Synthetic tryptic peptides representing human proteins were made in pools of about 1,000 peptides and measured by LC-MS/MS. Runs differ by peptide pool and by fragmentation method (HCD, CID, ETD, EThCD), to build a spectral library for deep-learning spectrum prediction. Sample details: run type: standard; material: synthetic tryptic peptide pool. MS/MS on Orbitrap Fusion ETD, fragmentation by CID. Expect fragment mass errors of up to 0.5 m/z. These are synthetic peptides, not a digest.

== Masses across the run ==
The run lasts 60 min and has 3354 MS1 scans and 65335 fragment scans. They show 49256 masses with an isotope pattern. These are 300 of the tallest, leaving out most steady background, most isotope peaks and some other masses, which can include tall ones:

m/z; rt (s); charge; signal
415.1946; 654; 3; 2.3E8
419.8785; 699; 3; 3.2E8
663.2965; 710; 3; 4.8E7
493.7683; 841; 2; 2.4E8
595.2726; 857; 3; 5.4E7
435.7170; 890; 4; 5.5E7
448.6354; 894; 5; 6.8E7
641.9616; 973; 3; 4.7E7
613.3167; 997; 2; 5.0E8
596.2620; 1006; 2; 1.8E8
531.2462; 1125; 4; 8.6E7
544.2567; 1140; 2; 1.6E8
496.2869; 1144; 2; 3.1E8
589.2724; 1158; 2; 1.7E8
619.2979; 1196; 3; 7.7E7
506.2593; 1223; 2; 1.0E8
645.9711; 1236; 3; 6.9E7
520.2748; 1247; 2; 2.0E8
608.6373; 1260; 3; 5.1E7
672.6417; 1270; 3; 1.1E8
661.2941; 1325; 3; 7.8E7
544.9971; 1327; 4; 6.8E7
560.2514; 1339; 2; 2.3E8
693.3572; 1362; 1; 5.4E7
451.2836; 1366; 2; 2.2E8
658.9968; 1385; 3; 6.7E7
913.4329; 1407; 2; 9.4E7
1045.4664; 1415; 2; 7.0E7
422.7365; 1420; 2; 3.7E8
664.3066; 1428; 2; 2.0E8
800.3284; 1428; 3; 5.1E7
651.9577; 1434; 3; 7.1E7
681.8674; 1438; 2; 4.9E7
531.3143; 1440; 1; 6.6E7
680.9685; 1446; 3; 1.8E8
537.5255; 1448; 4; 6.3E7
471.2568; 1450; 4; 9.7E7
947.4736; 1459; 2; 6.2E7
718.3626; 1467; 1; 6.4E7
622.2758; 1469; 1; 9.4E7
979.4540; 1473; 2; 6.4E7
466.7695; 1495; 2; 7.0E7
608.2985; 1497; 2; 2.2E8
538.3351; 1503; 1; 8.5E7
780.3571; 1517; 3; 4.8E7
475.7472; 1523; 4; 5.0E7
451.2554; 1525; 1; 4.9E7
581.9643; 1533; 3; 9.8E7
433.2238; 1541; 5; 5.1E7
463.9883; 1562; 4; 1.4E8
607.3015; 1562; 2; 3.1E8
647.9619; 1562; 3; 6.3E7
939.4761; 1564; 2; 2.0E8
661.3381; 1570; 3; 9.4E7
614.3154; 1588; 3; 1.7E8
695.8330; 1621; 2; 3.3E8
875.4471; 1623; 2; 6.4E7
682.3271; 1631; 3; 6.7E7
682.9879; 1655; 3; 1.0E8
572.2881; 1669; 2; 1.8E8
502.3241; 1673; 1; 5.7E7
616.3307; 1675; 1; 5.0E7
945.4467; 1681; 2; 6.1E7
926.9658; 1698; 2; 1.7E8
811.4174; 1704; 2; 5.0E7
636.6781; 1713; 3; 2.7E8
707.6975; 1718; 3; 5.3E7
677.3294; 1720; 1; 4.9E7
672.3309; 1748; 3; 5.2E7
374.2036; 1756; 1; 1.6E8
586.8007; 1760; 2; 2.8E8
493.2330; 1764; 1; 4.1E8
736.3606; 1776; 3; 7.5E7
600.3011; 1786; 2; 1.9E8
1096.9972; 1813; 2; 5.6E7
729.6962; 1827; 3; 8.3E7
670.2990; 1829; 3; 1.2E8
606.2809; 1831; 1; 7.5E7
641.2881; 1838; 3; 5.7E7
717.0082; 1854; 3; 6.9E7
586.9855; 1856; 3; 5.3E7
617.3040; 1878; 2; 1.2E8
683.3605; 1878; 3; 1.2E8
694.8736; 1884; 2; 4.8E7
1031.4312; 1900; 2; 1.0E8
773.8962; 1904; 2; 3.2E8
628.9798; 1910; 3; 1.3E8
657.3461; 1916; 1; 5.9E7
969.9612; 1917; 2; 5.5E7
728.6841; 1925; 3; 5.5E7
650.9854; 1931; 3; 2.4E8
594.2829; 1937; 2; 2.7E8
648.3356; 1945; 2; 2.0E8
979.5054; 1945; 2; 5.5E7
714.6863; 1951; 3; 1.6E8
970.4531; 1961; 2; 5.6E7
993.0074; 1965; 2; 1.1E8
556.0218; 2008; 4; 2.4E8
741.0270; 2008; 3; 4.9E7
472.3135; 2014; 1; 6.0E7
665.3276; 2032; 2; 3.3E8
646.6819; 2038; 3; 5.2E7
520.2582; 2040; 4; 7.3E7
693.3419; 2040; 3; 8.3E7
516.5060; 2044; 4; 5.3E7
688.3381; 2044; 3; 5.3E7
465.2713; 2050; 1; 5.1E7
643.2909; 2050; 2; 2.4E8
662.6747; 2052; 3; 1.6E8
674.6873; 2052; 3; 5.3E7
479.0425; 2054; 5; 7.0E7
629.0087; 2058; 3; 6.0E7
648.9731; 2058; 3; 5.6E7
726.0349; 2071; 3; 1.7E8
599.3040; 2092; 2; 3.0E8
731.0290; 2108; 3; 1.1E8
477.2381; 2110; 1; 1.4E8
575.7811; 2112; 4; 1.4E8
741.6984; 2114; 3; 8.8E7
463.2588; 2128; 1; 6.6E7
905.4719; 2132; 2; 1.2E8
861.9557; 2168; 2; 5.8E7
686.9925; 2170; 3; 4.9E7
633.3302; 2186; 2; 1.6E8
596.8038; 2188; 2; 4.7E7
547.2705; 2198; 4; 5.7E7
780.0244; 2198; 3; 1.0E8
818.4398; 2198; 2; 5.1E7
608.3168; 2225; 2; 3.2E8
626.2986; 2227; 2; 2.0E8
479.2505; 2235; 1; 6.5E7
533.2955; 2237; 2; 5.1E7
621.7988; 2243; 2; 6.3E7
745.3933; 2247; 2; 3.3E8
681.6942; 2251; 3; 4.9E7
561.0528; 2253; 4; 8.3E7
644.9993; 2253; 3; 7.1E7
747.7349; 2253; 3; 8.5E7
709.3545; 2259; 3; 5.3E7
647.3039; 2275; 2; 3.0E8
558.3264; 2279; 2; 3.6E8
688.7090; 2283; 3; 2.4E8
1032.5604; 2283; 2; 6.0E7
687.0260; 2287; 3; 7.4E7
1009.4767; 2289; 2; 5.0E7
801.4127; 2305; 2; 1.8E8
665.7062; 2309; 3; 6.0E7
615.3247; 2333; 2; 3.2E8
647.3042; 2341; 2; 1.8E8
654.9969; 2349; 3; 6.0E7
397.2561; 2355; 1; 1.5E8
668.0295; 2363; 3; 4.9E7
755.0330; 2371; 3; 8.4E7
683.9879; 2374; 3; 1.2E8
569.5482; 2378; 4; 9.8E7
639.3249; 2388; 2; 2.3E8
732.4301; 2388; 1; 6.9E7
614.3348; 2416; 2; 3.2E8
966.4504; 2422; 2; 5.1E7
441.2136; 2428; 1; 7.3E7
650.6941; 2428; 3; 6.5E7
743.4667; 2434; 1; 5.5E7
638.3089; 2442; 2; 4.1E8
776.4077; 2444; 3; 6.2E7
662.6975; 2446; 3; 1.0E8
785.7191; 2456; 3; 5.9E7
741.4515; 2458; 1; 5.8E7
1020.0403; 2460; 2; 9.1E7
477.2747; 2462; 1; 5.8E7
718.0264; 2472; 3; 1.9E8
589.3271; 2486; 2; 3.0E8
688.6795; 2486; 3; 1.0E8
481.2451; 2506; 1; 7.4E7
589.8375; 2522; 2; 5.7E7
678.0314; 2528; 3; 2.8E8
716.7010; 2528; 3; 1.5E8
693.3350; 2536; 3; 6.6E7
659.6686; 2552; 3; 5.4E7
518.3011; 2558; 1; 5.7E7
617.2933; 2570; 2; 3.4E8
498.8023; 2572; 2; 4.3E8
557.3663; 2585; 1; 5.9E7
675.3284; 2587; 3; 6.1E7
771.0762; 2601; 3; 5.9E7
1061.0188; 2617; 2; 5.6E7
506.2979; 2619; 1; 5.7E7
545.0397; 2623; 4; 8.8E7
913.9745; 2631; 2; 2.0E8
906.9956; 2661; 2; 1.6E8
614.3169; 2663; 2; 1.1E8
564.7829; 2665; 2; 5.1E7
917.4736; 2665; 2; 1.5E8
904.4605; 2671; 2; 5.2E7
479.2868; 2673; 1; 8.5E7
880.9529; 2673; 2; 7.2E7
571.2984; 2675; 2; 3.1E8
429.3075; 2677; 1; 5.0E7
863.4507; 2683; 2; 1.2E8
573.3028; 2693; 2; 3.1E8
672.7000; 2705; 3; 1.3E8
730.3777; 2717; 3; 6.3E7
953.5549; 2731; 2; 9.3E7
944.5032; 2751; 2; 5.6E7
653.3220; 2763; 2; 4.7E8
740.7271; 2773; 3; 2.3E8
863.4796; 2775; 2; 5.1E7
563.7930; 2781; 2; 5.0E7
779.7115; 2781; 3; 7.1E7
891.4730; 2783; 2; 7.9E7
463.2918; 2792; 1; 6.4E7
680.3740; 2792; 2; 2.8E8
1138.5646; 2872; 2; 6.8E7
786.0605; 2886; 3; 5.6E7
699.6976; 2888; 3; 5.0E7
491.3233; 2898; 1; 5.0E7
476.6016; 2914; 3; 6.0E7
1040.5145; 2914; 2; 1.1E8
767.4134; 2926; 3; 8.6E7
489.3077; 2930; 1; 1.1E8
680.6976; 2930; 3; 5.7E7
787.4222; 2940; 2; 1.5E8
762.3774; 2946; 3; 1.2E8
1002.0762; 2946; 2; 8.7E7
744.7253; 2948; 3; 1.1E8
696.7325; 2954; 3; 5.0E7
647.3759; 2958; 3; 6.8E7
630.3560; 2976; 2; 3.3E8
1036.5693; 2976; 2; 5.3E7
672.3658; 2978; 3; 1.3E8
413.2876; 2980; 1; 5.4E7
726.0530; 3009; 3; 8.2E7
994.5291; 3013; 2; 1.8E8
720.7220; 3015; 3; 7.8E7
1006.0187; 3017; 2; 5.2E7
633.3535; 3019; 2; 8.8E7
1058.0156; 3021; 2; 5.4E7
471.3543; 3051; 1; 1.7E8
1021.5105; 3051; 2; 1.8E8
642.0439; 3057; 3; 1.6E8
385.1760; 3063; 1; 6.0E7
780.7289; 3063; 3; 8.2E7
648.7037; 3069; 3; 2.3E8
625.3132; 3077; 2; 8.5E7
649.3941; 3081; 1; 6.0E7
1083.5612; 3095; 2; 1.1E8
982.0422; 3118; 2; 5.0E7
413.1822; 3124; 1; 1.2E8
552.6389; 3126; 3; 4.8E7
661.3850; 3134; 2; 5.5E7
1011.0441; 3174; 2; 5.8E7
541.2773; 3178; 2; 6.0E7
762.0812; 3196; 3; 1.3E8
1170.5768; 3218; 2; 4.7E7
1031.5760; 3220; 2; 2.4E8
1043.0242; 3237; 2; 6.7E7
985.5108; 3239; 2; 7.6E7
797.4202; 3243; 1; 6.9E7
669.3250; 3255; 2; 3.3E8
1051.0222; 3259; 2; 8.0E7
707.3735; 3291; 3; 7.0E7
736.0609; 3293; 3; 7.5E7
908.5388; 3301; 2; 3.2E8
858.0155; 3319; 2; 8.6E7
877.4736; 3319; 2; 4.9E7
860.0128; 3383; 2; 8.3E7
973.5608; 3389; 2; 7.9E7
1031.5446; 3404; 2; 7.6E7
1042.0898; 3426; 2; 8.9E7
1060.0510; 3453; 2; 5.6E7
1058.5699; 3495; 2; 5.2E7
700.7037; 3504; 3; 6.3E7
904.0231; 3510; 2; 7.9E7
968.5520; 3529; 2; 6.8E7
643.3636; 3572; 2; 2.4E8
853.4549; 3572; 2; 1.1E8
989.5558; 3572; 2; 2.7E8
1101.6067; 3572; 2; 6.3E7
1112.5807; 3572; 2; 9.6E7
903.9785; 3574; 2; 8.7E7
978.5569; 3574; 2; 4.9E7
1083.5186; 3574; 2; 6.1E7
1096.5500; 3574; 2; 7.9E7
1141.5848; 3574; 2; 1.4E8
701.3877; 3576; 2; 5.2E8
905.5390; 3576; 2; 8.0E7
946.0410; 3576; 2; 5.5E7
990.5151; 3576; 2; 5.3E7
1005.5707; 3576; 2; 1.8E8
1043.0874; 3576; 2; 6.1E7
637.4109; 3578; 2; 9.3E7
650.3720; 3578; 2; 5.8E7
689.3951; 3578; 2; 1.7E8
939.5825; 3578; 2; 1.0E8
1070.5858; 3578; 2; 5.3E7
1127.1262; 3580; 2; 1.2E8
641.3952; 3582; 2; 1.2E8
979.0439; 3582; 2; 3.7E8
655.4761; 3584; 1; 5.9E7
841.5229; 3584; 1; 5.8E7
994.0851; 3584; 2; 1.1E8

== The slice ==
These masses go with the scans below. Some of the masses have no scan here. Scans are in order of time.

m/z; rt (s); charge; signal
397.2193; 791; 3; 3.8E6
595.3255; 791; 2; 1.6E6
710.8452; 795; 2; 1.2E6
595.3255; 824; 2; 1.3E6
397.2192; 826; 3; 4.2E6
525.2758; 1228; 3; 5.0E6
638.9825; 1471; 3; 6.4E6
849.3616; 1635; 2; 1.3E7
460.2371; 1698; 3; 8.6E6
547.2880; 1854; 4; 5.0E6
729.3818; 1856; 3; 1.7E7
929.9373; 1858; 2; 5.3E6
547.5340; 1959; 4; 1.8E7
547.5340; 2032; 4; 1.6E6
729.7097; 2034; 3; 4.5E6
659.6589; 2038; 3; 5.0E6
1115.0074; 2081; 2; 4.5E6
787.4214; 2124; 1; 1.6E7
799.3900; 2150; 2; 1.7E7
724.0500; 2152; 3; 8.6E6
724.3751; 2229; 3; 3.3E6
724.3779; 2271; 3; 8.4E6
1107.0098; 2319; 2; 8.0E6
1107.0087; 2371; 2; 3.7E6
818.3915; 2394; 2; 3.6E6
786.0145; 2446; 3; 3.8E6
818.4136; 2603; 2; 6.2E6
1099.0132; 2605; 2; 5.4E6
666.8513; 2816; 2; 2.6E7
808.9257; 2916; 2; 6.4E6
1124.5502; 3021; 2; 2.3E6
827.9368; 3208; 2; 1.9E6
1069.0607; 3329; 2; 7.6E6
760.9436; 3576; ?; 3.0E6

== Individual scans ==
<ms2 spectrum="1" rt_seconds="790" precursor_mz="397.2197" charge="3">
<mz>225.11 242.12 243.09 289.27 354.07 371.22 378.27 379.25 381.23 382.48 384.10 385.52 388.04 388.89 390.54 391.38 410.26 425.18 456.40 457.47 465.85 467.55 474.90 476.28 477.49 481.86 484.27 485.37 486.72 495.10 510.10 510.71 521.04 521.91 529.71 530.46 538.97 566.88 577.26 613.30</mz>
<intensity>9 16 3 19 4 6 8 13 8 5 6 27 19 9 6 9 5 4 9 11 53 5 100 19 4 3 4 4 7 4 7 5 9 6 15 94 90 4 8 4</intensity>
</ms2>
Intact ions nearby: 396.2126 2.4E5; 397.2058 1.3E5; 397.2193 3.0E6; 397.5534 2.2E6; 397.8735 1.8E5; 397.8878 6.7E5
Peptide call: IQELETSNKK (confidence 0.99)
Peak annotations:
225.11: b2-17
242.12: b2
289.27: y5^2
391.38: precursor-18^3
410.26: y7^2
465.85: y8-18^2
474.90: y8^2
476.28: y4
484.27: b4
529.71: y9-18^2
538.97: y9^2
577.26: y5
613.30: b5

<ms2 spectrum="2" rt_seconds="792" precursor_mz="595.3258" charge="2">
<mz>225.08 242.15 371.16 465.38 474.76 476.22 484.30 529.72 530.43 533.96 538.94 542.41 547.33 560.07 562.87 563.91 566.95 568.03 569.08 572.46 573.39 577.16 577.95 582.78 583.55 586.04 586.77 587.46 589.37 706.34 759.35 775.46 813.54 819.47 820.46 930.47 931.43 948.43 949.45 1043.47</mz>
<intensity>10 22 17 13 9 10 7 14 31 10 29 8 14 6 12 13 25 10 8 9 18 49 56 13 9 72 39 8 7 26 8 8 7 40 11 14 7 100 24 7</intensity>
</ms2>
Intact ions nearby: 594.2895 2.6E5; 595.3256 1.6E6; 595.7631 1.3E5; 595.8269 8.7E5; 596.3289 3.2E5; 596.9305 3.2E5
The same neutral mass as scan 1, in a different charge state and at about the same time. The peaks in common include that scan's b2, b4, y4, y5, y8^2 and y9^2.
Peptide call: IQELETSNKK (confidence 0.99)
Peak annotations:
225.08: b2-17
242.15: b2
371.16: b3
474.76: y8^2
476.22: y4
484.30: b4
529.72: y9-18^2
538.94: y9^2
577.16: y5
586.04: precursor-18^2
706.34: y6
819.47: y7
820.46: y7 13C
930.47: y8-18
948.43: y8
949.45: y8 13C
1043.47: b9

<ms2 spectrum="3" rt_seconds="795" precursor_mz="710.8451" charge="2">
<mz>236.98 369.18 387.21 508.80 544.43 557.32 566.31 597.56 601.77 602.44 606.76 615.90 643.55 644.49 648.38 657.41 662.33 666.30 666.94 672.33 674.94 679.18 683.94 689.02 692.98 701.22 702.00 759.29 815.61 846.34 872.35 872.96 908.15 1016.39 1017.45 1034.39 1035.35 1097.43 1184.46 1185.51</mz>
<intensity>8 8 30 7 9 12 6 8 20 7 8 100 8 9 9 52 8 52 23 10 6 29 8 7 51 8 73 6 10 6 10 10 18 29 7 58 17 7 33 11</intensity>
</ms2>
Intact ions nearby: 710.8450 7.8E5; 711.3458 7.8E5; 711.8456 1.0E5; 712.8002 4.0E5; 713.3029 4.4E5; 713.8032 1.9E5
Peptide call: HVSPNHSSSTPVTA (confidence 0.99)
Peak annotations:
236.98: b2
369.18: y4-18
387.21: y4
557.32: y6-18 or b11-18^2
566.31: b11^2
615.90: b12^2
644.49: a6 or y7-18
662.33: y7
666.30: b13^2
672.33: b6
702.00: precursor-18^2
759.29: b7
846.34: b8
1016.39: b10-18
1034.39: b10
1035.35: b10 13C
1097.43: y11
1184.46: y12
1185.51: y12 13C

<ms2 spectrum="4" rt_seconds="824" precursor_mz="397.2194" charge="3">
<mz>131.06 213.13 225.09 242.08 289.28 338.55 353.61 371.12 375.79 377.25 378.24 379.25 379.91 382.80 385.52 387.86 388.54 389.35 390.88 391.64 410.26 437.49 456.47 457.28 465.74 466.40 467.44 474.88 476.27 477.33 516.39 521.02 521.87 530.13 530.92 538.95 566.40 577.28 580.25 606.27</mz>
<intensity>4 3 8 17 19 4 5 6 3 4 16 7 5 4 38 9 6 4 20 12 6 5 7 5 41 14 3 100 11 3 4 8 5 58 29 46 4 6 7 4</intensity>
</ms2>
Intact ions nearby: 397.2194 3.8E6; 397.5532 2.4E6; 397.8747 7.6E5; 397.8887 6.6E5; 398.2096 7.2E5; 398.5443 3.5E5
The same neutral mass as scan 2, in a different charge state. Recurring here: that scan's b2, b3, y4, y5, y8^2 and y9^2.
Peptide call: IQELETSNKK (confidence 0.99)
Peak annotations:
225.09: b2-17
242.08: b2
289.28: y5^2
371.12: b3
410.26: y7^2
465.74: y8-18^2
474.88: y8^2
476.27: y4
477.33: y4 13C
538.95: y9^2
577.28: y5

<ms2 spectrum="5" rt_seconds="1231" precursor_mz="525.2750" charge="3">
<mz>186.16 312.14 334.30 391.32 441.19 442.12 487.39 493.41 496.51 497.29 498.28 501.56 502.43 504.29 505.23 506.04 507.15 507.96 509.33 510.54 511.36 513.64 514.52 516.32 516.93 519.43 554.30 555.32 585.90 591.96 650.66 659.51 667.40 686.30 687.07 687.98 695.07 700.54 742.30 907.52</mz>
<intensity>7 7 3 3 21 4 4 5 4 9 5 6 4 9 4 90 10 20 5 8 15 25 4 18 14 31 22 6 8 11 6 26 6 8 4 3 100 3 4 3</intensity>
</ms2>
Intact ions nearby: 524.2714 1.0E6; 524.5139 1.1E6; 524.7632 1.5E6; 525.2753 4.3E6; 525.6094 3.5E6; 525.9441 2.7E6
Peptide call: GKAFSQSSNLIEHR (confidence 0.99)
Peak annotations:
186.16: b2
312.14: y2
334.30: y5^2
391.32: y6^2
441.19: y3
442.12: y3 13C
519.43: precursor-18^3
554.30: y4
555.32: y4 13C
585.90: y10^2
659.51: y11^2
667.40: y5
695.07: y12^2
700.54: b13^2
907.52: b9

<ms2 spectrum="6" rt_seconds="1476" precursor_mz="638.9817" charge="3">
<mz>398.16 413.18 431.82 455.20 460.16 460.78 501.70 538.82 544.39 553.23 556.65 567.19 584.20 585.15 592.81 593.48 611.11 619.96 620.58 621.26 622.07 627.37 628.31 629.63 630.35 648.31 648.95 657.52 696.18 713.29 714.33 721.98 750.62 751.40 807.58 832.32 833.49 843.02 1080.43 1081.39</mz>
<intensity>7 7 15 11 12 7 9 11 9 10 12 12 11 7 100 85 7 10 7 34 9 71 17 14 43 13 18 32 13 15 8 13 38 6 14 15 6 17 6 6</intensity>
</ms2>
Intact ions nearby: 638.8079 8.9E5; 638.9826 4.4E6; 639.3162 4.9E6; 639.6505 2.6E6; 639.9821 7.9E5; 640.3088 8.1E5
Peptide call: ETANGEEPPAGPPVSLHGR (confidence 0.99)
Peak annotations:
398.16: b4-18
431.82: y8^2
455.20: b5-18
460.16: y9^2
538.82: y16^3
544.39: y11^2
592.81: y12^2
648.31: y13-18^2
657.52: y13^2
721.98: y14^2
750.62: y15^2
807.58: y16^2

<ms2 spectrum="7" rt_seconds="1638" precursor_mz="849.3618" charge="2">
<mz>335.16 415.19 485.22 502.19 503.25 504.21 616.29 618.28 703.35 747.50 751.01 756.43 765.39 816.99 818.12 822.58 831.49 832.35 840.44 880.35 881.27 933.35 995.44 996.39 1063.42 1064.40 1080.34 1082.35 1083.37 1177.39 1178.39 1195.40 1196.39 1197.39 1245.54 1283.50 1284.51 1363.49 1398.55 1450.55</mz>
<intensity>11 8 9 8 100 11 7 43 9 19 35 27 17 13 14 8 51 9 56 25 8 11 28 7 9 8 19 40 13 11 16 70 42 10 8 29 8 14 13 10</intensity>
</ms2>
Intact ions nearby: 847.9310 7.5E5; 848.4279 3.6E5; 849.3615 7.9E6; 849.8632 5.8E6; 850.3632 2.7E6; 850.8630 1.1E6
Peptide call: ADLDSNSDDFDPASTK (confidence 0.99)
Peak annotations:
335.16: y3
415.19: b4
485.22: y5-18
502.19: b5
503.25: y5
504.21: y5 13C
616.29: b6
618.28: y6
703.35: b7
756.43: y14^2
765.39: y7
840.44: precursor-18^2
880.35: y8
881.27: y8 13C
933.35: b9
995.44: y9
996.39: y9 13C
1063.42: b10-17
1080.34: b10
1082.35: y10
1083.37: y10 13C
1177.39: b11-18
1178.39: b11-17
1195.40: b11
1283.50: y12
1284.51: y12 13C
1363.49: b13
1398.55: y13
1450.55: b14

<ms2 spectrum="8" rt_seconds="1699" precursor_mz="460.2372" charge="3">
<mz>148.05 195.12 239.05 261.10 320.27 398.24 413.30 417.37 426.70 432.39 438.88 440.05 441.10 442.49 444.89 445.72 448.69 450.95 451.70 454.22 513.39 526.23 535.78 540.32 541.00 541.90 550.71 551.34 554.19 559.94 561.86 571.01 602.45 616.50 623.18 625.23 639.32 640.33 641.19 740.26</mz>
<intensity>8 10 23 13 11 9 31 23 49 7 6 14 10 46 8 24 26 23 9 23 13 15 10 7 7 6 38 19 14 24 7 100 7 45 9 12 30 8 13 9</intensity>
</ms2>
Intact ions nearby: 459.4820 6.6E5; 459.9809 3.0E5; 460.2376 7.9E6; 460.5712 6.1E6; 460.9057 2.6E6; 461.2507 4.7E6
Peptide call: THDAESVLKHLE (confidence 0.99)
Peak annotations:
148.05: y1
239.05: b2
261.10: y2
320.27: y5^2
398.24: y3
413.30: y7^2
426.70: y11^3
454.22: precursor-18^3
513.39: y9^2
526.23: y4
550.71: b10-18^2
554.19: b5
559.94: b10^2
561.86: y10-18^2
571.01: y10^2
616.50: b11^2
623.18: b6-18
639.32: y5
640.33: y5 13C
641.19: b6
740.26: b7

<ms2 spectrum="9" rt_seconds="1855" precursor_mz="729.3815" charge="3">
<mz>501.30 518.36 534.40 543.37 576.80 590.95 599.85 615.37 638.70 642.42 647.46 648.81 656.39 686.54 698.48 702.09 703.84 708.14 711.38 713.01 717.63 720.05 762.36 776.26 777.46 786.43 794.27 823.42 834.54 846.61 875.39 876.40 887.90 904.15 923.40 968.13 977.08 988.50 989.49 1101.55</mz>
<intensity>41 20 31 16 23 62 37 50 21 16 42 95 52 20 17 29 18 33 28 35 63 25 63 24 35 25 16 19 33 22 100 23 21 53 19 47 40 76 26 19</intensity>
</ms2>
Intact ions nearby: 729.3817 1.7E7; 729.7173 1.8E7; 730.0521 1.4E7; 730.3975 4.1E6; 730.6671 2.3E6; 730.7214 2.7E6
Peptide call: ELHDNGQKYLIIM[Oxidation]NPGISK (confidence 0.99)
Peak annotations:
501.30: y5
543.37: b9^2
599.85: b10^2
615.37: y6
648.81: y17^3
656.39: b11^2
686.54: y18^3
703.84: b12-18^2
713.01: b12^2
762.36: y7
776.26: b7-18
786.43: b13^2
794.27: b7
846.61: y15^2
875.39: y8
876.40: y8 13C
904.15: y16^2
977.08: b17^2
988.50: y9
989.49: y9 13C
1101.55: y10

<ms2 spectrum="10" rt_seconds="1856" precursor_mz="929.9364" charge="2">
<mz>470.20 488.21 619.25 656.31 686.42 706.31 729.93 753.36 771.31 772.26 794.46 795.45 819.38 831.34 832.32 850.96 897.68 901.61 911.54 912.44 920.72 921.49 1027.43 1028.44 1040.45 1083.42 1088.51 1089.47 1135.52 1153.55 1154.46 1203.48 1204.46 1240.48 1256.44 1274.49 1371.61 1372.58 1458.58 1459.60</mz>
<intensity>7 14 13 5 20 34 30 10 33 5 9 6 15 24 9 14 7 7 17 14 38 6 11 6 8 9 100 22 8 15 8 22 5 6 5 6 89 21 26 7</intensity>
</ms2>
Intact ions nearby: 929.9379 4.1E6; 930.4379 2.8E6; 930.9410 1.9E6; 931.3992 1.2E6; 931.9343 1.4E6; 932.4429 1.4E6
Peptide call: ALESSPADPATLSEDEAR (confidence 0.99)
Peak annotations:
470.20: b5-18
488.21: b5
619.25: y5
656.31: b7
686.42: y13^2
706.31: y6
729.93: y14^2
753.36: b8-18
771.31: b8
772.26: b8 13C
819.38: y7
920.72: precursor-18^2
1040.45: b11
1088.51: y10
1089.47: y10 13C
1135.52: b12-18
1153.55: b12
1154.46: b12 13C
1203.48: y11
1204.46: y11 13C
1240.48: b13
1256.44: y12-18
1274.49: y12
1371.61: y13
1372.58: y13 13C
1458.58: y14
1459.60: y14 13C

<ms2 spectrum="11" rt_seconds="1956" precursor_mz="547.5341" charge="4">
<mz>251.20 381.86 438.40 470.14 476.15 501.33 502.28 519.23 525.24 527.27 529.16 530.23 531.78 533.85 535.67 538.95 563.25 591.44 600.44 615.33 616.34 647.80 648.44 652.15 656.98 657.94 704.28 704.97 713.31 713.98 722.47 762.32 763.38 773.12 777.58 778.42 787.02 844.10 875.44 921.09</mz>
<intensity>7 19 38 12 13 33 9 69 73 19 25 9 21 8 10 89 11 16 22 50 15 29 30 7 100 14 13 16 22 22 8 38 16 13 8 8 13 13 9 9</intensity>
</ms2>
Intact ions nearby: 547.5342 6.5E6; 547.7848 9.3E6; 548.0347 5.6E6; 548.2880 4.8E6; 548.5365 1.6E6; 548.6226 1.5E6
Relative to scan 9, the neutral mass is about 0.98 Da heavier. Shared peaks include scan 9's b12^2, y5, y6, y7 and y8.
Peptide call: ELHDN[Deamidated]GQKYLIIM[Oxidation]NPGISK (confidence 0.60); alternatively ELHDNGQ[Deamidated]KYLIIM[Oxidation]NPGISK (confidence 0.15)
These differ only in where the modification sits.
Peak annotations (best match):
251.20: y5^2
381.86: y7^2
438.40: b11^3 or y8^2
476.15: b12^3
501.33: y5
502.28: y5 13C
525.24: b13^3
563.25: b14^3
591.44: b10-18^2
600.44: b10^2
615.33: y6
616.34: y6 13C
647.80: b11-18^2
652.15: b17^3
656.98: b11^2
713.31: b12^2
762.32: y7
763.38: y7 13C
787.02: b13^2
844.10: b14^2
875.44: y8
921.09: b16^2

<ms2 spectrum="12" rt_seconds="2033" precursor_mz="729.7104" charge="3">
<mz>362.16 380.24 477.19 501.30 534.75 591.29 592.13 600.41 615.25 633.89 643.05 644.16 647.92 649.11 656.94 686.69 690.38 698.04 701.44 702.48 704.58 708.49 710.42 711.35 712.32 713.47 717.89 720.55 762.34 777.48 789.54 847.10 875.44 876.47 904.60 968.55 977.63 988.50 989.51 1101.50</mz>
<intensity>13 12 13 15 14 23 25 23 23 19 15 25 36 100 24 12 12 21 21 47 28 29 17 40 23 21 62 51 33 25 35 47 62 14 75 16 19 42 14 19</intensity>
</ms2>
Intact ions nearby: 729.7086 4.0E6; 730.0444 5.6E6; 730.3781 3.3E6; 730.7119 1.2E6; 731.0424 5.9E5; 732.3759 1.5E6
Against scan 9, this peptide measures about 0.99 Da heavier. The peaks in common include scan 9's y5, y6, y7, y8, y9, y10, y15^2 and y16^2.
Peptide call: ELHDN[Deamidated]GQKYLIIM[Oxidation]NPGISK (confidence 0.90); alternatively ELHDNGQ[Deamidated]KYLIIM[Oxidation]NPGISK (confidence 0.05)
These differ only in where the modification sits.
Peak annotations (best match):
362.16: b3-18
380.24: b3
477.19: b4-18
501.30: y5
534.75: b9-18^2
591.29: b10-18^2
600.41: b10^2
615.25: y6
647.92: b11-18^2
649.11: y17^3 or b6-18
656.94: b11^2
704.58: b12-18^2
762.34: y7
789.54: y14^2
847.10: y15^2
875.44: y8
876.47: y8 13C
904.60: y16^2
968.55: b17-18^2
977.63: b17^2
988.50: y9
989.51: y9 13C
1101.50: y10

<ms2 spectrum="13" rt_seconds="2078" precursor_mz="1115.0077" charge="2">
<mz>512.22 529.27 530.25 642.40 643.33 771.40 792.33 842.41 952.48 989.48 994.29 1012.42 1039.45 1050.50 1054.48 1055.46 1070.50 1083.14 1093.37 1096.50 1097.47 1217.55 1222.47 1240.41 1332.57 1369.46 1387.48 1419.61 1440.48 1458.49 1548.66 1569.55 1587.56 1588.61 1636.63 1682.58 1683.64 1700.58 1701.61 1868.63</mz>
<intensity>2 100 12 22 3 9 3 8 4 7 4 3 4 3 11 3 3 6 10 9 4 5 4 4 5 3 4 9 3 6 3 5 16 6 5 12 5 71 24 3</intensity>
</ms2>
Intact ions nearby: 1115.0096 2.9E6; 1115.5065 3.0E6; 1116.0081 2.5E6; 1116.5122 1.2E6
Peptide call: EYLM[Oxidation]QESDVEM[Oxidation]AEIPASVR (confidence 0.99)
Peak annotations:
512.22: y5-17
529.27: y5
530.25: y5 13C
642.40: y6
643.33: y6 13C
771.40: y7
792.33: b6-18
842.41: y8
989.48: y9
994.29: b8-18
1012.42: b8
1050.50: y18^2
1093.37: b9-18
1217.55: y11
1222.47: b10-18
1240.41: b10
1332.57: y12
1369.46: b11-18
1387.48: b11
1419.61: y13
1440.48: b12-18
1458.49: b12
1548.66: y14
1569.55: b13-18
1587.56: b13
1588.61: b13 13C
1682.58: b14-18
1700.58: b14
1701.61: b14 13C
1868.63: b16

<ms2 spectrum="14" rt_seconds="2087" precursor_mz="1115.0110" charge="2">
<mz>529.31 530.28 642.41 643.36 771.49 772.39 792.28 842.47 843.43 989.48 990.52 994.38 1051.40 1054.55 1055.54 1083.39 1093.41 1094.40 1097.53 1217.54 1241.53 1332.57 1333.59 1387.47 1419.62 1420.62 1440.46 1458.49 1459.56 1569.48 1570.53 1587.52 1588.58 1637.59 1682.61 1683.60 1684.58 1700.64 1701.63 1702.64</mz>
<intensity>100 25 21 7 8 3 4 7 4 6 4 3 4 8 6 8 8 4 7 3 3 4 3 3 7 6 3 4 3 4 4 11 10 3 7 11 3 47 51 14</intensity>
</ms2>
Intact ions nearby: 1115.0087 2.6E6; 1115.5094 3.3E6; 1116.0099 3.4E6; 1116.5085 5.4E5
The same precursor as scan 13 and at about the same time. The peaks in common include scan 13's y5, y6, y7, y8, y9, y11, y12 and y13.
Peptide call: EYLM[Oxidation]QESDVEM[Oxidation]AEIPASVR (confidence 0.90)
Peak annotations:
529.31: y5
530.28: y5 13C
642.41: y6
643.36: y6 13C
771.49: y7
772.39: y7 13C
792.28: b6-18
842.47: y8
843.43: y8 13C
989.48: y9
990.52: y9 13C
994.38: b8-18
1083.39: a9
1093.41: b9-18
1217.54: y11
1332.57: y12
1333.59: y12 13C
1387.47: b11
1419.62: y13
1420.62: y13 13C
1440.46: b12-18
1458.49: b12
1459.56: b12 13C
1569.48: b13-18
1587.52: b13
1588.58: b13 13C
1682.61: b14-18
1683.60: b14-17
1684.58: b14-17 13C
1700.64: b14
1701.63: b14 13C

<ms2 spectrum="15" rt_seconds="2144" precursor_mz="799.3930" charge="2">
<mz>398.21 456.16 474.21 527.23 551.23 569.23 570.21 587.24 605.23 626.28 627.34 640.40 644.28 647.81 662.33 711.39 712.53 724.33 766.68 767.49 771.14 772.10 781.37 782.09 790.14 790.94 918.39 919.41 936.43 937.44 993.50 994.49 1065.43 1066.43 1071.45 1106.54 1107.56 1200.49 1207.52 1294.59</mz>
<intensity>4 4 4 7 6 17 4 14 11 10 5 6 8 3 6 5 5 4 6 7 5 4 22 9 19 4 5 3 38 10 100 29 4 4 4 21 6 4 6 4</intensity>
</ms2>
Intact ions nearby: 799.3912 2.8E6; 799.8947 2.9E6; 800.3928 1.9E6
Peptide call: SSESTLGPQALELEH (confidence 0.99)
Peak annotations:
398.21: y3
474.21: b5-18
527.23: y4
587.24: b6-18
605.23: b6
640.40: y5
644.28: b7-18
647.81: y12^2
662.33: b7
711.39: y6
712.53: y13^2
790.14: precursor-18^2
918.39: y8-18
936.43: y8
937.44: y8 13C
993.50: y9
994.49: y9 13C
1071.45: b11
1106.54: y10
1107.56: y10 13C
1200.49: b12
1207.52: y11
1294.59: y12

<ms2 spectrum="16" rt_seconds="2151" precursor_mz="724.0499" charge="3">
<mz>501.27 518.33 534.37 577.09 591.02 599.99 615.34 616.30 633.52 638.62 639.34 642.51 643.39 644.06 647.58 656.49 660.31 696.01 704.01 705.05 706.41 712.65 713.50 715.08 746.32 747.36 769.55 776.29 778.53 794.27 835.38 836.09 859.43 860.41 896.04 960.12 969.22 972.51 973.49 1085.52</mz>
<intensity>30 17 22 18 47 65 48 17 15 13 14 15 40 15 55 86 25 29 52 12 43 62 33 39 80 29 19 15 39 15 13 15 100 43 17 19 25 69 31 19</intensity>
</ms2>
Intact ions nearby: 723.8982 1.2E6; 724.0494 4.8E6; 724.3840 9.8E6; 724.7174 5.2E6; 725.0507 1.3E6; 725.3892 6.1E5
Against scan 9, the neutral mass is about 15.99 Da lighter. The peaks in common include scan 9's b7, b10^2, b11^2, b12^2, y5 and y6. Shifted by that mass, divided by the ion's charge: that scan's b13^2 to 778.53, b17^2 to 969.22, y7 to 746.32, y8 to 859.43, y9 to 972.51.
Peptide call: ELHDNGQKYLIIMNPGISK (confidence 0.99)
Peak annotations:
501.27: y5
534.37: b9-18^2 or y10-18^2
599.99: b10^2
615.34: y6
616.30: y6 13C
643.39: y17^3
656.49: b11^2
704.01: b12-18^2
712.65: b12^2
746.32: y7
747.36: y7 13C
769.55: b13-18^2
776.29: b7-18
778.53: b13^2
794.27: b7
835.38: b14^2
859.43: y8
860.41: y8 13C
896.04: y16^2
960.12: b17-18^2
969.22: b17^2
972.51: y9
973.49: y9 13C
1085.52: y10 or b9

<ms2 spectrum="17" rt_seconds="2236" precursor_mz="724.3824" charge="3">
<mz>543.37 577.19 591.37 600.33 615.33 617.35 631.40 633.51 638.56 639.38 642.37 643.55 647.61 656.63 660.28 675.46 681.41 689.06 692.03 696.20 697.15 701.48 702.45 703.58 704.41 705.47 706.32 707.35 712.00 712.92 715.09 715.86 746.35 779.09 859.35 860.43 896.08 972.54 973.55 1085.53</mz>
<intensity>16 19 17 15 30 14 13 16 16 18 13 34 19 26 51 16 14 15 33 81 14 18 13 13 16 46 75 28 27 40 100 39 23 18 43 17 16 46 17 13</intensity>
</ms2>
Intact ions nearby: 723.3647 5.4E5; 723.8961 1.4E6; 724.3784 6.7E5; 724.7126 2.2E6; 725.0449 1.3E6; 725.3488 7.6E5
Peptide call: ELHDNGQKYLIIMNPGISK at M+1 (confidence 0.65); alternatively ELHDN[Deamidated]GQKYLIIMNPGISK (confidence 0.15)
The 1 Da shift has two readings: isotope or deamidation.
Peak annotations (best match):
543.37: b9^2 or y10^2
615.33: y6
643.55: y17^3
656.63: b11^2
689.06: y12^2
712.92: b12^2
746.35: y7
859.35: y8
860.43: y8 13C
896.08: y16^2
972.54: y9
973.55: y9 13C
1085.53: b9 or y10

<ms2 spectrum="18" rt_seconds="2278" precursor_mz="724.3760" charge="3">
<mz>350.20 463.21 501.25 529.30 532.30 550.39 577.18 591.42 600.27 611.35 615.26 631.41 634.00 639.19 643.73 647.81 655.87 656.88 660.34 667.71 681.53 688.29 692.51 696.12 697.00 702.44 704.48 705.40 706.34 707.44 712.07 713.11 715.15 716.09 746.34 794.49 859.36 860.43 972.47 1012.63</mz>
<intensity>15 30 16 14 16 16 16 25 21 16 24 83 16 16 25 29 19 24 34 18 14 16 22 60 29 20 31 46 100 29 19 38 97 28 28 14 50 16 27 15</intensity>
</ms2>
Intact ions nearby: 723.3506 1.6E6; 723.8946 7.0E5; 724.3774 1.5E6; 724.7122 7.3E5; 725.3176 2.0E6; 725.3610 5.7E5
Relative to scan 16, this peptide measures about 0.98 Da heavier. Recurring here: that scan's b11^2, b12^2, y5, y6, y7, y8, y9 and y17^3.
Peptide call: ELHDN[Deamidated]GQKYLIIMNPGISK (confidence 0.55); alternatively ELHDNGQ[Deamidated]KYLIIMNPGISK (confidence 0.10)
These differ only in where the modification sits.
Peak annotations (best match):
501.25: y5
591.42: b10-18^2
600.27: b10^2
615.26: y6
639.19: a6
643.73: y17^3
647.81: b11-18^2
656.88: b11^2
681.53: y18^3
704.48: b12-18^2
713.11: b12^2
746.34: y7
859.36: y8
860.43: y8 13C
972.47: y9

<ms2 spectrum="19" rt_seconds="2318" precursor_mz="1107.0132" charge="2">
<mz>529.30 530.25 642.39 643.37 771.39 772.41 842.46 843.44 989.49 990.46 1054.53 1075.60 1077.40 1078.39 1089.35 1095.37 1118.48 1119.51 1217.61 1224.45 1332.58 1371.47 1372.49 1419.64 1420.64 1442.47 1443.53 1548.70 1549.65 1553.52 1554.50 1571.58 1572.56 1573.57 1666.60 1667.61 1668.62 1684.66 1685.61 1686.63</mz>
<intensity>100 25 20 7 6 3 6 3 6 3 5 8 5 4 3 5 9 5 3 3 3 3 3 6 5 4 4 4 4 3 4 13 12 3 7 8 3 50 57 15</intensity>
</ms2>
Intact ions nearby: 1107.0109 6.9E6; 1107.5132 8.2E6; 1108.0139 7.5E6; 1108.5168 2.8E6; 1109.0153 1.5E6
Relative to scan 13, this peptide measures about 15.99 Da lighter. The peaks in common include scan 13's y6, y7, y8, y9, y11, y12, y13 and y14. Shifted by that mass: scan 13's b10 to 1224.45, b11 to 1371.47, b12 to 1442.47, b13 to 1571.58, b14 to 1684.66.
Peptide call: EYLMQESDVEM[Oxidation]AEIPASVR (confidence 0.99)
Peak annotations:
529.30: y5
530.25: y5 13C
642.39: y6
643.37: y6 13C
771.39: y7
772.41: y7 13C
842.46: y8
843.44: y8 13C
989.49: y9
990.46: y9 13C
1077.40: b9-18
1095.37: b9
1118.48: y10
1119.51: y10 13C
1217.61: y11
1224.45: b10
1332.58: y12
1371.47: b11
1372.49: b11 13C
1419.64: y13
1420.64: y13 13C
1442.47: b12
1443.53: b12 13C
1548.70: y14
1549.65: y14 13C
1553.52: b13-18
1554.50: b13-17
1571.58: b13
1572.56: b13 13C
1666.60: b14-18
1667.61: b14-17
1668.62: b14-17 13C
1684.66: b14
1685.61: b14 13C

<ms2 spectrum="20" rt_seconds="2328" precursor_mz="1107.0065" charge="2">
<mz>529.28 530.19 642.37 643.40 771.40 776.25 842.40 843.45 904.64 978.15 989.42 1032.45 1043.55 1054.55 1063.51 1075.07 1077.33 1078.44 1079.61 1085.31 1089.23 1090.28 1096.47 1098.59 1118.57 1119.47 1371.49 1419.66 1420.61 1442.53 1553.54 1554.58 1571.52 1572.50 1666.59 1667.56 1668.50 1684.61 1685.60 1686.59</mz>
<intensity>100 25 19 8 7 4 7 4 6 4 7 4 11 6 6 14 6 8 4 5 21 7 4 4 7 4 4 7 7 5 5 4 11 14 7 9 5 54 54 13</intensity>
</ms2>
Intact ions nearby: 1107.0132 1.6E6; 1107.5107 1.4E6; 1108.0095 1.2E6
Same precursor as scan 19 and at about the same time. Shared peaks include that scan's b14, y5, y6, y7, y8, y9, y10 and y13.
Peptide call: EYLMQESDVEM[Oxidation]AEIPASVR (confidence 0.90)
Peak annotations:
529.28: y5
530.19: y5 13C
642.37: y6
643.40: y6 13C
771.40: y7
776.25: b6-18
842.40: y8
843.45: y8 13C
989.42: y9
1077.33: b9-18
1078.44: b9-17
1079.61: b9-17 13C
1118.57: y10
1119.47: y10 13C
1371.49: b11
1419.66: y13
1420.61: y13 13C
1442.53: b12
1553.54: b13-18
1571.52: b13
1666.59: b14-18
1667.56: b14-17
1668.50: b14-17 13C
1684.61: b14
1685.60: b14 13C

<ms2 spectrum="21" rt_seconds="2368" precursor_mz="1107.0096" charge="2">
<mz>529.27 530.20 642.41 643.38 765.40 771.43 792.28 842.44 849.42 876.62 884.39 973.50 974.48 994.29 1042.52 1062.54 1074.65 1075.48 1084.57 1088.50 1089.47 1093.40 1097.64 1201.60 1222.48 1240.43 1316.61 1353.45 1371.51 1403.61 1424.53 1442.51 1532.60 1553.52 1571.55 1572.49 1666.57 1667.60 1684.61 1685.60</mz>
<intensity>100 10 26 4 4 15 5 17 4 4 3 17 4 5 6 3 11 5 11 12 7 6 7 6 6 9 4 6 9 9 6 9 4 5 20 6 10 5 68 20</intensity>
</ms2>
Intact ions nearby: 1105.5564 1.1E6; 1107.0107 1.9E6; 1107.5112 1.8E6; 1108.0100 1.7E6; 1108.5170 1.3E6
Same precursor as scan 20. A modification may sit on another residue here, which would move the fragments between the two sites. The peaks in common include that scan's b11, b12, b13, b14, y5, y6, y7 and y8.
Peptide call: EYLM[Oxidation]QESDVEMAEIPASVR (confidence 0.99)
Peak annotations:
529.27: y5
530.20: y5 13C
642.41: y6
643.38: y6 13C
771.43: y7
792.28: b6-18
842.44: y8
973.50: y9
974.48: y9 13C
994.29: b8-18
1042.52: y18^2
1084.57: y10-18
1093.40: b9-18
1201.60: y11
1222.48: b10-18
1240.43: b10
1316.61: y12
1353.45: b11-18
1371.51: b11
1403.61: y13
1424.53: b12-18
1442.51: b12
1532.60: y14
1553.52: b13-18
1571.55: b13
1572.49: b13 13C
1666.57: b14-18
1684.61: b14
1685.60: b14 13C

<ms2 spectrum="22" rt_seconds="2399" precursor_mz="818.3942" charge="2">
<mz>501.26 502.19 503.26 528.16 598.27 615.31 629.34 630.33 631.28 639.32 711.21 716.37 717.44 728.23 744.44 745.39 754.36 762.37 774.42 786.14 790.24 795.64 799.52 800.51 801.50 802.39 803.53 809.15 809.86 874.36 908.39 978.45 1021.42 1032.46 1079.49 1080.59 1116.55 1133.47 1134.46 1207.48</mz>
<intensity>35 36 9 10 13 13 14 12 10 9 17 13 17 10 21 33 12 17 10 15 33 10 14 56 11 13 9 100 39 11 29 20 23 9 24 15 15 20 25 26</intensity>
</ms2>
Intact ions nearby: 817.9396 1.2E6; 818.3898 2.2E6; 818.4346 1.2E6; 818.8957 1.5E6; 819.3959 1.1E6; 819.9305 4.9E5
Peptide call: QNSVGEIYSLQGHGF (confidence 0.90)
Peak annotations:
528.16: y5-17
598.27: b6-17
615.31: b6
711.21: b7-17
728.23: b7
745.39: y7
754.36: y14^2
809.15: precursor-18^2
874.36: b8-17
908.39: y8
978.45: b9
1021.42: y9
1133.47: y10-17
1207.48: y11

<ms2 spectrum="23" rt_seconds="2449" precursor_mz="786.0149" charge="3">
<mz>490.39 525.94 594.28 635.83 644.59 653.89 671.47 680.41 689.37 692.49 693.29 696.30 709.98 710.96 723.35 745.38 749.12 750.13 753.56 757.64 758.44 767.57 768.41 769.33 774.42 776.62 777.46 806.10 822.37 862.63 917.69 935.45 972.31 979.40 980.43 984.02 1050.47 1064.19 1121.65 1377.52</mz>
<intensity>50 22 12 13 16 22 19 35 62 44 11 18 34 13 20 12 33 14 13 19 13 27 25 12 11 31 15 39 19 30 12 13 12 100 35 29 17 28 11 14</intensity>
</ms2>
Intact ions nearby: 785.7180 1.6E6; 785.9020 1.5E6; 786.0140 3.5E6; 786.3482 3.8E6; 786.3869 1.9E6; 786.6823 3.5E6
Peptide call: ENFC[Carbamidomethyl]RNPDGSEAPWC[Carbamidomethyl]FTLR (confidence 0.90)
Peak annotations:
490.39: y7^2
525.94: y8^2
653.89: b11^2
680.41: b12-18^2
689.37: b12^2
696.30: y5
979.40: y7
980.43: y7 13C
1050.47: y8
1377.52: b12

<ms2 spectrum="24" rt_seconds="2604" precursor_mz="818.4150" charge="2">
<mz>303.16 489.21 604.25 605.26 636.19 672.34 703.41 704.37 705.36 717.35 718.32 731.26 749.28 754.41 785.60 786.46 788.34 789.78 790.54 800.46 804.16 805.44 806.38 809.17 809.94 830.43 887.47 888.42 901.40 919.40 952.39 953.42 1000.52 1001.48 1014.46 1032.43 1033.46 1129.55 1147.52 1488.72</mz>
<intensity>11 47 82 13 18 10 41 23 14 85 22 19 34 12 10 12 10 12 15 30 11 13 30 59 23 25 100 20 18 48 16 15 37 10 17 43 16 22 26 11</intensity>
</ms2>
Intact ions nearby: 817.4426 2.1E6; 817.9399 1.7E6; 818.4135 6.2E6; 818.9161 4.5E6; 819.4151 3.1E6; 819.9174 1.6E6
Peptide call: FTEEELGLLDVSQR (confidence 0.75); alternatively FTEEELGLLDSVQR (confidence 0.15)
More than one sequence is compatible with the scan.
Peak annotations (best match):
303.16: y2
489.21: y4
604.25: y5
605.26: y5 13C
636.19: b5
717.35: y6
718.32: y6 13C
731.26: b6-18
749.28: b6
788.34: b7-18
806.38: b7
809.17: precursor-18^2
830.43: y7
887.47: y8
888.42: y8 13C
901.40: b8-18
919.40: b8
1000.52: y9
1001.48: y9 13C
1014.46: b9-18
1032.43: b9
1033.46: b9 13C
1129.55: y10
1147.52: b10
1488.72: y13

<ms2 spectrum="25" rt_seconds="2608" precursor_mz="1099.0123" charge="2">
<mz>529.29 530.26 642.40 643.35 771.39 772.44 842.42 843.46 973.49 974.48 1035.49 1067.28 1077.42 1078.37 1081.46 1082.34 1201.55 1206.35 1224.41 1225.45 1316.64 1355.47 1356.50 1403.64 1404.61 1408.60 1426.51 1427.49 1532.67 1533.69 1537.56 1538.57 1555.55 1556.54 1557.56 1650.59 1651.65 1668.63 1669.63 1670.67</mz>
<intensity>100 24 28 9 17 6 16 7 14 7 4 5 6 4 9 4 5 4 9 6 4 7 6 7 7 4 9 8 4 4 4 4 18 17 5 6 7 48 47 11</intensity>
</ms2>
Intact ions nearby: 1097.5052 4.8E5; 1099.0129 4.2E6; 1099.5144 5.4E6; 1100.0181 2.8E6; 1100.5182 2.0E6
Compared with scan 20, the neutral mass is about 15.99 Da lighter. Shared peaks include that scan's y5, y6, y7 and y8. Moved by the same mass: that scan's b11 to 1355.47, b12 to 1426.51, b13 to 1555.55, b14 to 1668.63, y9 to 973.49.
Peptide call: EYLMQESDVEMAEIPASVR (confidence 0.99)
Peak annotations:
529.29: y5
530.26: y5 13C
642.40: y6
643.35: y6 13C
771.39: y7
772.44: y7 13C
842.42: y8
843.46: y8 13C
973.49: y9
974.48: y9 13C
1077.42: b9-18
1201.55: y11
1206.35: b10-18
1224.41: b10
1225.45: b10 13C
1316.64: y12
1355.47: b11
1356.50: b11 13C
1403.64: y13
1404.61: y13 13C
1408.60: b12-18
1426.51: b12
1427.49: b12 13C
1532.67: y14
1533.69: y14 13C
1537.56: b13-18
1555.55: b13
1556.54: b13 13C
1650.59: b14-18
1668.63: b14
1669.63: b14 13C

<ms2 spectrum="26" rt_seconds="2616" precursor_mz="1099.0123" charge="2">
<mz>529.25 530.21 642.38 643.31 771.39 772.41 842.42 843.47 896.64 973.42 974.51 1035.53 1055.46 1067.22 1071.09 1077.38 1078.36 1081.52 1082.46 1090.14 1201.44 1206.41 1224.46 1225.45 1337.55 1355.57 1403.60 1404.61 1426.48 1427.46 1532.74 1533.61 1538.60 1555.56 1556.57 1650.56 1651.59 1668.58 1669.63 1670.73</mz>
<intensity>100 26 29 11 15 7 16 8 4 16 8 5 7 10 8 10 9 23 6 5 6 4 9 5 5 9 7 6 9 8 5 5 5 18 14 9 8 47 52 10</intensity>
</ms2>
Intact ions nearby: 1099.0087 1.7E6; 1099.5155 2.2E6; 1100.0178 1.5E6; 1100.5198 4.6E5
Same precursor as scan 25 and at about the same time. Recurring here: scan 25's y5, y6, y7, y8, y9, y11, y13 and y14.
Peptide call: EYLMQESDVEMAEIPASVR (confidence 0.99)
Peak annotations:
529.25: y5
530.21: y5 13C
642.38: y6
643.31: y6 13C
771.39: y7
772.41: y7 13C
842.42: y8
843.47: y8 13C
896.64: y16^2
973.42: y9
974.51: y9 13C
1077.38: b9-18
1090.14: precursor-18^2
1201.44: y11
1206.41: b10-18
1224.46: b10
1225.45: b10 13C
1337.55: b11-18
1355.57: b11
1403.60: y13
1404.61: y13 13C
1426.48: b12
1427.46: b12 13C
1532.74: y14
1533.61: y14 13C
1538.60: b13-17
1555.56: b13
1556.57: b13 13C
1650.56: b14-18
1668.58: b14
1669.63: b14 13C

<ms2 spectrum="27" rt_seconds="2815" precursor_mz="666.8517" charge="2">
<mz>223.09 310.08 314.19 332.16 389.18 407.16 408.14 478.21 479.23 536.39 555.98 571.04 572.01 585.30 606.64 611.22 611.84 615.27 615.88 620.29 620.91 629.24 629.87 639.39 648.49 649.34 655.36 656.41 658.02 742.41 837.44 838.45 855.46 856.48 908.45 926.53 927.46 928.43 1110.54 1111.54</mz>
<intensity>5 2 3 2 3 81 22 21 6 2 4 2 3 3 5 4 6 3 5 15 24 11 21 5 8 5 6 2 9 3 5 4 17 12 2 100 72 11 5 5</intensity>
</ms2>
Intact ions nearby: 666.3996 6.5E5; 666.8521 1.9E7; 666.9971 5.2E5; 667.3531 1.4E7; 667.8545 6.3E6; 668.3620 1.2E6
Peptide call: VSFAHLSLAPSFG (confidence 0.99)
Peak annotations:
223.09: y2
310.08: y3
389.18: y4-18
407.16: y4
408.14: y4 13C
478.21: y5
479.23: y5 13C
620.29: b12-18^2
629.24: b12^2
655.36: b6
656.41: b6 13C
658.02: precursor-18^2
742.41: b7
837.44: b8-18
855.46: b8
856.48: b8 13C
908.45: b9-18
926.53: b9
927.46: b9 13C
928.43: y9
1110.54: b11

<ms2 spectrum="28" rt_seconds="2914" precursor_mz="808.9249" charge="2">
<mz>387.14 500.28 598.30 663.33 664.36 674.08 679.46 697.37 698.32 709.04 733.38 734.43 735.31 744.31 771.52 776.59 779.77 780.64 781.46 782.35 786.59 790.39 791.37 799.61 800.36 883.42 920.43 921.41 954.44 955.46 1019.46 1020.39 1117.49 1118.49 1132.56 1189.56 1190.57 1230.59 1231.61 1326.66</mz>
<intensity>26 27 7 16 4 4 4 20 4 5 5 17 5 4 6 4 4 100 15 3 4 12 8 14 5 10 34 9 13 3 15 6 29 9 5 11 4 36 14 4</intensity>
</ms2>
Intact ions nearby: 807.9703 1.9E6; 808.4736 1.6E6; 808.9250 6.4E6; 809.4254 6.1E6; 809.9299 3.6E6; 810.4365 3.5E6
Peptide call: AEQVGLVWAYLPDR (confidence 0.99)
Peak annotations:
387.14: y3
500.28: y4
598.30: b6
663.33: y5
664.36: y5 13C
679.46: b7-18
697.37: b7
698.32: b7 13C
709.04: y12^2
734.43: y6
735.31: y6 13C
883.42: b8
920.43: y7
921.41: y7 13C
954.44: b9
955.46: b9 13C
1019.46: y8
1020.39: y8 13C
1117.49: b10
1118.49: b10 13C
1132.56: y9
1189.56: y10
1190.57: y10 13C
1230.59: b11
1231.61: b11 13C

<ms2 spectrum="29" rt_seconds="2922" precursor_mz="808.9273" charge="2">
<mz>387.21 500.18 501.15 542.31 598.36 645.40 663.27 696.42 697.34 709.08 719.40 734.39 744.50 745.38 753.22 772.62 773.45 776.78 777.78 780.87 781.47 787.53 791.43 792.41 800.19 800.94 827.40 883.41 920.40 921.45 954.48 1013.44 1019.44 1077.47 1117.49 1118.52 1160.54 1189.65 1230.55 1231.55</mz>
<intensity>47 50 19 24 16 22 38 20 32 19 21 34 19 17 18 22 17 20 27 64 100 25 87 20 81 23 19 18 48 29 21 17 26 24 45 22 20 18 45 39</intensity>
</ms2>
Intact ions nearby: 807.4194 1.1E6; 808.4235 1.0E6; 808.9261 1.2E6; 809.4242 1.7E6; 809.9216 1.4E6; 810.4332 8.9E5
The same precursor as scan 28 and at about the same time. Recurring here: that scan's y3, y4, y5, y6, y7, y8, y10 and y12^2.
Peptide call: AEQVGLVWAYLPDR (confidence 0.99)
Peak annotations:
387.21: y3
500.18: y4
501.15: y4 13C
598.36: b6
663.27: y5
697.34: b7
709.08: y12^2
734.39: y6
800.19: precursor-18^2
883.41: b8
920.40: y7
921.45: y7 13C
954.48: b9
1019.44: y8
1117.49: b10
1118.52: b10 13C
1189.65: y10
1230.55: b11
1231.55: b11 13C

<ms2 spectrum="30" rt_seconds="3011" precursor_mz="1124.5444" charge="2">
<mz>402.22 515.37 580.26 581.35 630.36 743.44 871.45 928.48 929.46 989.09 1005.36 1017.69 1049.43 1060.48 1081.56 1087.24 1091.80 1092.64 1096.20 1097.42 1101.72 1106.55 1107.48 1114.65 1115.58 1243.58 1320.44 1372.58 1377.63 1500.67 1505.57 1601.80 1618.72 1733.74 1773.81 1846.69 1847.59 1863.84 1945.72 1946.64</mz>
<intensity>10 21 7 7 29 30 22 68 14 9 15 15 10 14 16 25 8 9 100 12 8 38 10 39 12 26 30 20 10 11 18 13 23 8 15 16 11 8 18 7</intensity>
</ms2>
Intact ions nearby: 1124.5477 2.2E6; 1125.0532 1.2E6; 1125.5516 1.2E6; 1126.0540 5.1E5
Peptide call: DVAVDFTQEEWGQLDLVQR (confidence 0.99)
Peak annotations:
402.22: y3
515.37: y4
630.36: y5
743.44: y6
871.45: y7
928.48: y8
929.46: y8 13C
1005.36: b9
1017.69: y17^2
1106.55: a10
1114.65: y9
1243.58: y10
1320.44: b11
1372.58: y11
1377.63: b12
1500.67: y12
1505.57: b13
1601.80: y13
1618.72: b14
1733.74: b15
1846.69: b16
1847.59: b16 13C
1863.84: y15
1945.72: b17
1946.64: b17 13C

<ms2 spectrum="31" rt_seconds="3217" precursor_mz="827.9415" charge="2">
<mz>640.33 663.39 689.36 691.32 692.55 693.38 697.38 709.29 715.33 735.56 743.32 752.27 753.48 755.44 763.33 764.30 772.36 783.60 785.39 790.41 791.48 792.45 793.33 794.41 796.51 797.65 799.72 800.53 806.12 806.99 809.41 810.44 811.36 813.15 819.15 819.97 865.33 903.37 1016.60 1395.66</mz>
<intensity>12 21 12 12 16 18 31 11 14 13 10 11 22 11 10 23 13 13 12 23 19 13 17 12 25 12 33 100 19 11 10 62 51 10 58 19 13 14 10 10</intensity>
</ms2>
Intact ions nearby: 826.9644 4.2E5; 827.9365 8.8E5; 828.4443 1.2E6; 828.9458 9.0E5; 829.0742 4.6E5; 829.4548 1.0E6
Peptide call: PGYSSFLITSILDNK (confidence 0.90)
Peak annotations:
689.36: y6
752.27: b7
772.36: y7-18
790.41: y7
819.15: precursor-18^2
865.33: b8
903.37: y8
1016.60: y9

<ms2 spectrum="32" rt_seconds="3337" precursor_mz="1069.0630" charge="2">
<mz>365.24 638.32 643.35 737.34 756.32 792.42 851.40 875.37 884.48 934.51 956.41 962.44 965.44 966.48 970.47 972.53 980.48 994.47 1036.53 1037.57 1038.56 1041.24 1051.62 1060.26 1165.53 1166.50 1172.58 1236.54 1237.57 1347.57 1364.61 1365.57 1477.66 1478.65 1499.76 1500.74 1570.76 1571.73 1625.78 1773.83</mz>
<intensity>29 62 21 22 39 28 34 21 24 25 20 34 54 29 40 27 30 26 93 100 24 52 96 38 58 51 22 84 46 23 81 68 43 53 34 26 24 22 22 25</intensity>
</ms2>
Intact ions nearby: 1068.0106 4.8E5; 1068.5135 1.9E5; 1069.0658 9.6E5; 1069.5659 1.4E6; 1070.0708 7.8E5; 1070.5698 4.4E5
Peptide call: ALNTFIIQAEANNVC[Carbamidomethyl]IAFK (confidence 0.99)
Peak annotations:
365.24: y3
638.32: y5
643.35: b6-17
737.34: y6
756.32: b7-17
851.40: y7
884.48: b8-17
965.44: y8
966.48: y8 13C
972.53: b9
1036.53: y9
1060.26: precursor-18^2
1165.53: y10
1166.50: y10 13C
1172.58: b11
1236.54: y11
1237.57: y11 13C
1347.57: y12-17
1364.61: y12
1365.57: y12 13C
1477.66: y13
1499.76: b14
1500.74: b14 13C

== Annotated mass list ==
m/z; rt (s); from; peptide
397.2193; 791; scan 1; IQELETSNKK
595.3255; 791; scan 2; IQELETSNKK
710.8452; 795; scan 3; HVSPNHSSSTPVTA
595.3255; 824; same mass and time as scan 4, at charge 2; IQELETSNKK
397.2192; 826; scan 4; IQELETSNKK
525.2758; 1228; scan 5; GKAFSQSSNLIEHR
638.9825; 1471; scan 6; ETANGEEPPAGPPVSLHGR
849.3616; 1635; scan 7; ADLDSNSDDFDPASTK
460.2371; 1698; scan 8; THDAESVLKHLE
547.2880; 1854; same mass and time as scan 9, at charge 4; ELHDNGQKYLIIM[Oxidation]NPGISK
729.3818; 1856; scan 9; ELHDNGQKYLIIM[Oxidation]NPGISK
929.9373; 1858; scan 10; ALESSPADPATLSEDEAR
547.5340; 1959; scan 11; ELHDN[Deamidated]GQKYLIIM[Oxidation]NPGISK (uncertain)
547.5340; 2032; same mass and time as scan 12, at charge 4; ELHDN[Deamidated]GQKYLIIM[Oxidation]NPGISK (site uncertain)
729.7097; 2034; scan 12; ELHDN[Deamidated]GQKYLIIM[Oxidation]NPGISK (site uncertain)
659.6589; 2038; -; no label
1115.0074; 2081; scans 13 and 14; EYLM[Oxidation]QESDVEM[Oxidation]AEIPASVR
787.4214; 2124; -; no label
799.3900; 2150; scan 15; SSESTLGPQALELEH
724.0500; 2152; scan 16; ELHDNGQKYLIIMNPGISK
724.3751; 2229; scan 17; ELHDNGQKYLIIMNPGISK at M+1 (uncertain)
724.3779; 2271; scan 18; ELHDN[Deamidated]GQKYLIIMNPGISK (uncertain)
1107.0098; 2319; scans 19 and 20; EYLMQESDVEM[Oxidation]AEIPASVR
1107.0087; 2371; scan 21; EYLM[Oxidation]QESDVEMAEIPASVR
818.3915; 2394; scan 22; QNSVGEIYSLQGHGF
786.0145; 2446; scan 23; ENFC[Carbamidomethyl]RNPDGSEAPWC[Carbamidomethyl]FTLR
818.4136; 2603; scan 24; FTEEELGLLDVSQR (uncertain)
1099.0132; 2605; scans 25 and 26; EYLMQESDVEMAEIPASVR
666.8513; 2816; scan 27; VSFAHLSLAPSFG
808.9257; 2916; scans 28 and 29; AEQVGLVWAYLPDR
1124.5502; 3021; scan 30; DVAVDFTQEEWGQLDLVQR
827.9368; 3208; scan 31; PGYSSFLITSILDNK
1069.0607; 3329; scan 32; ALNTFIIQAEANNVC[Carbamidomethyl]IAFK
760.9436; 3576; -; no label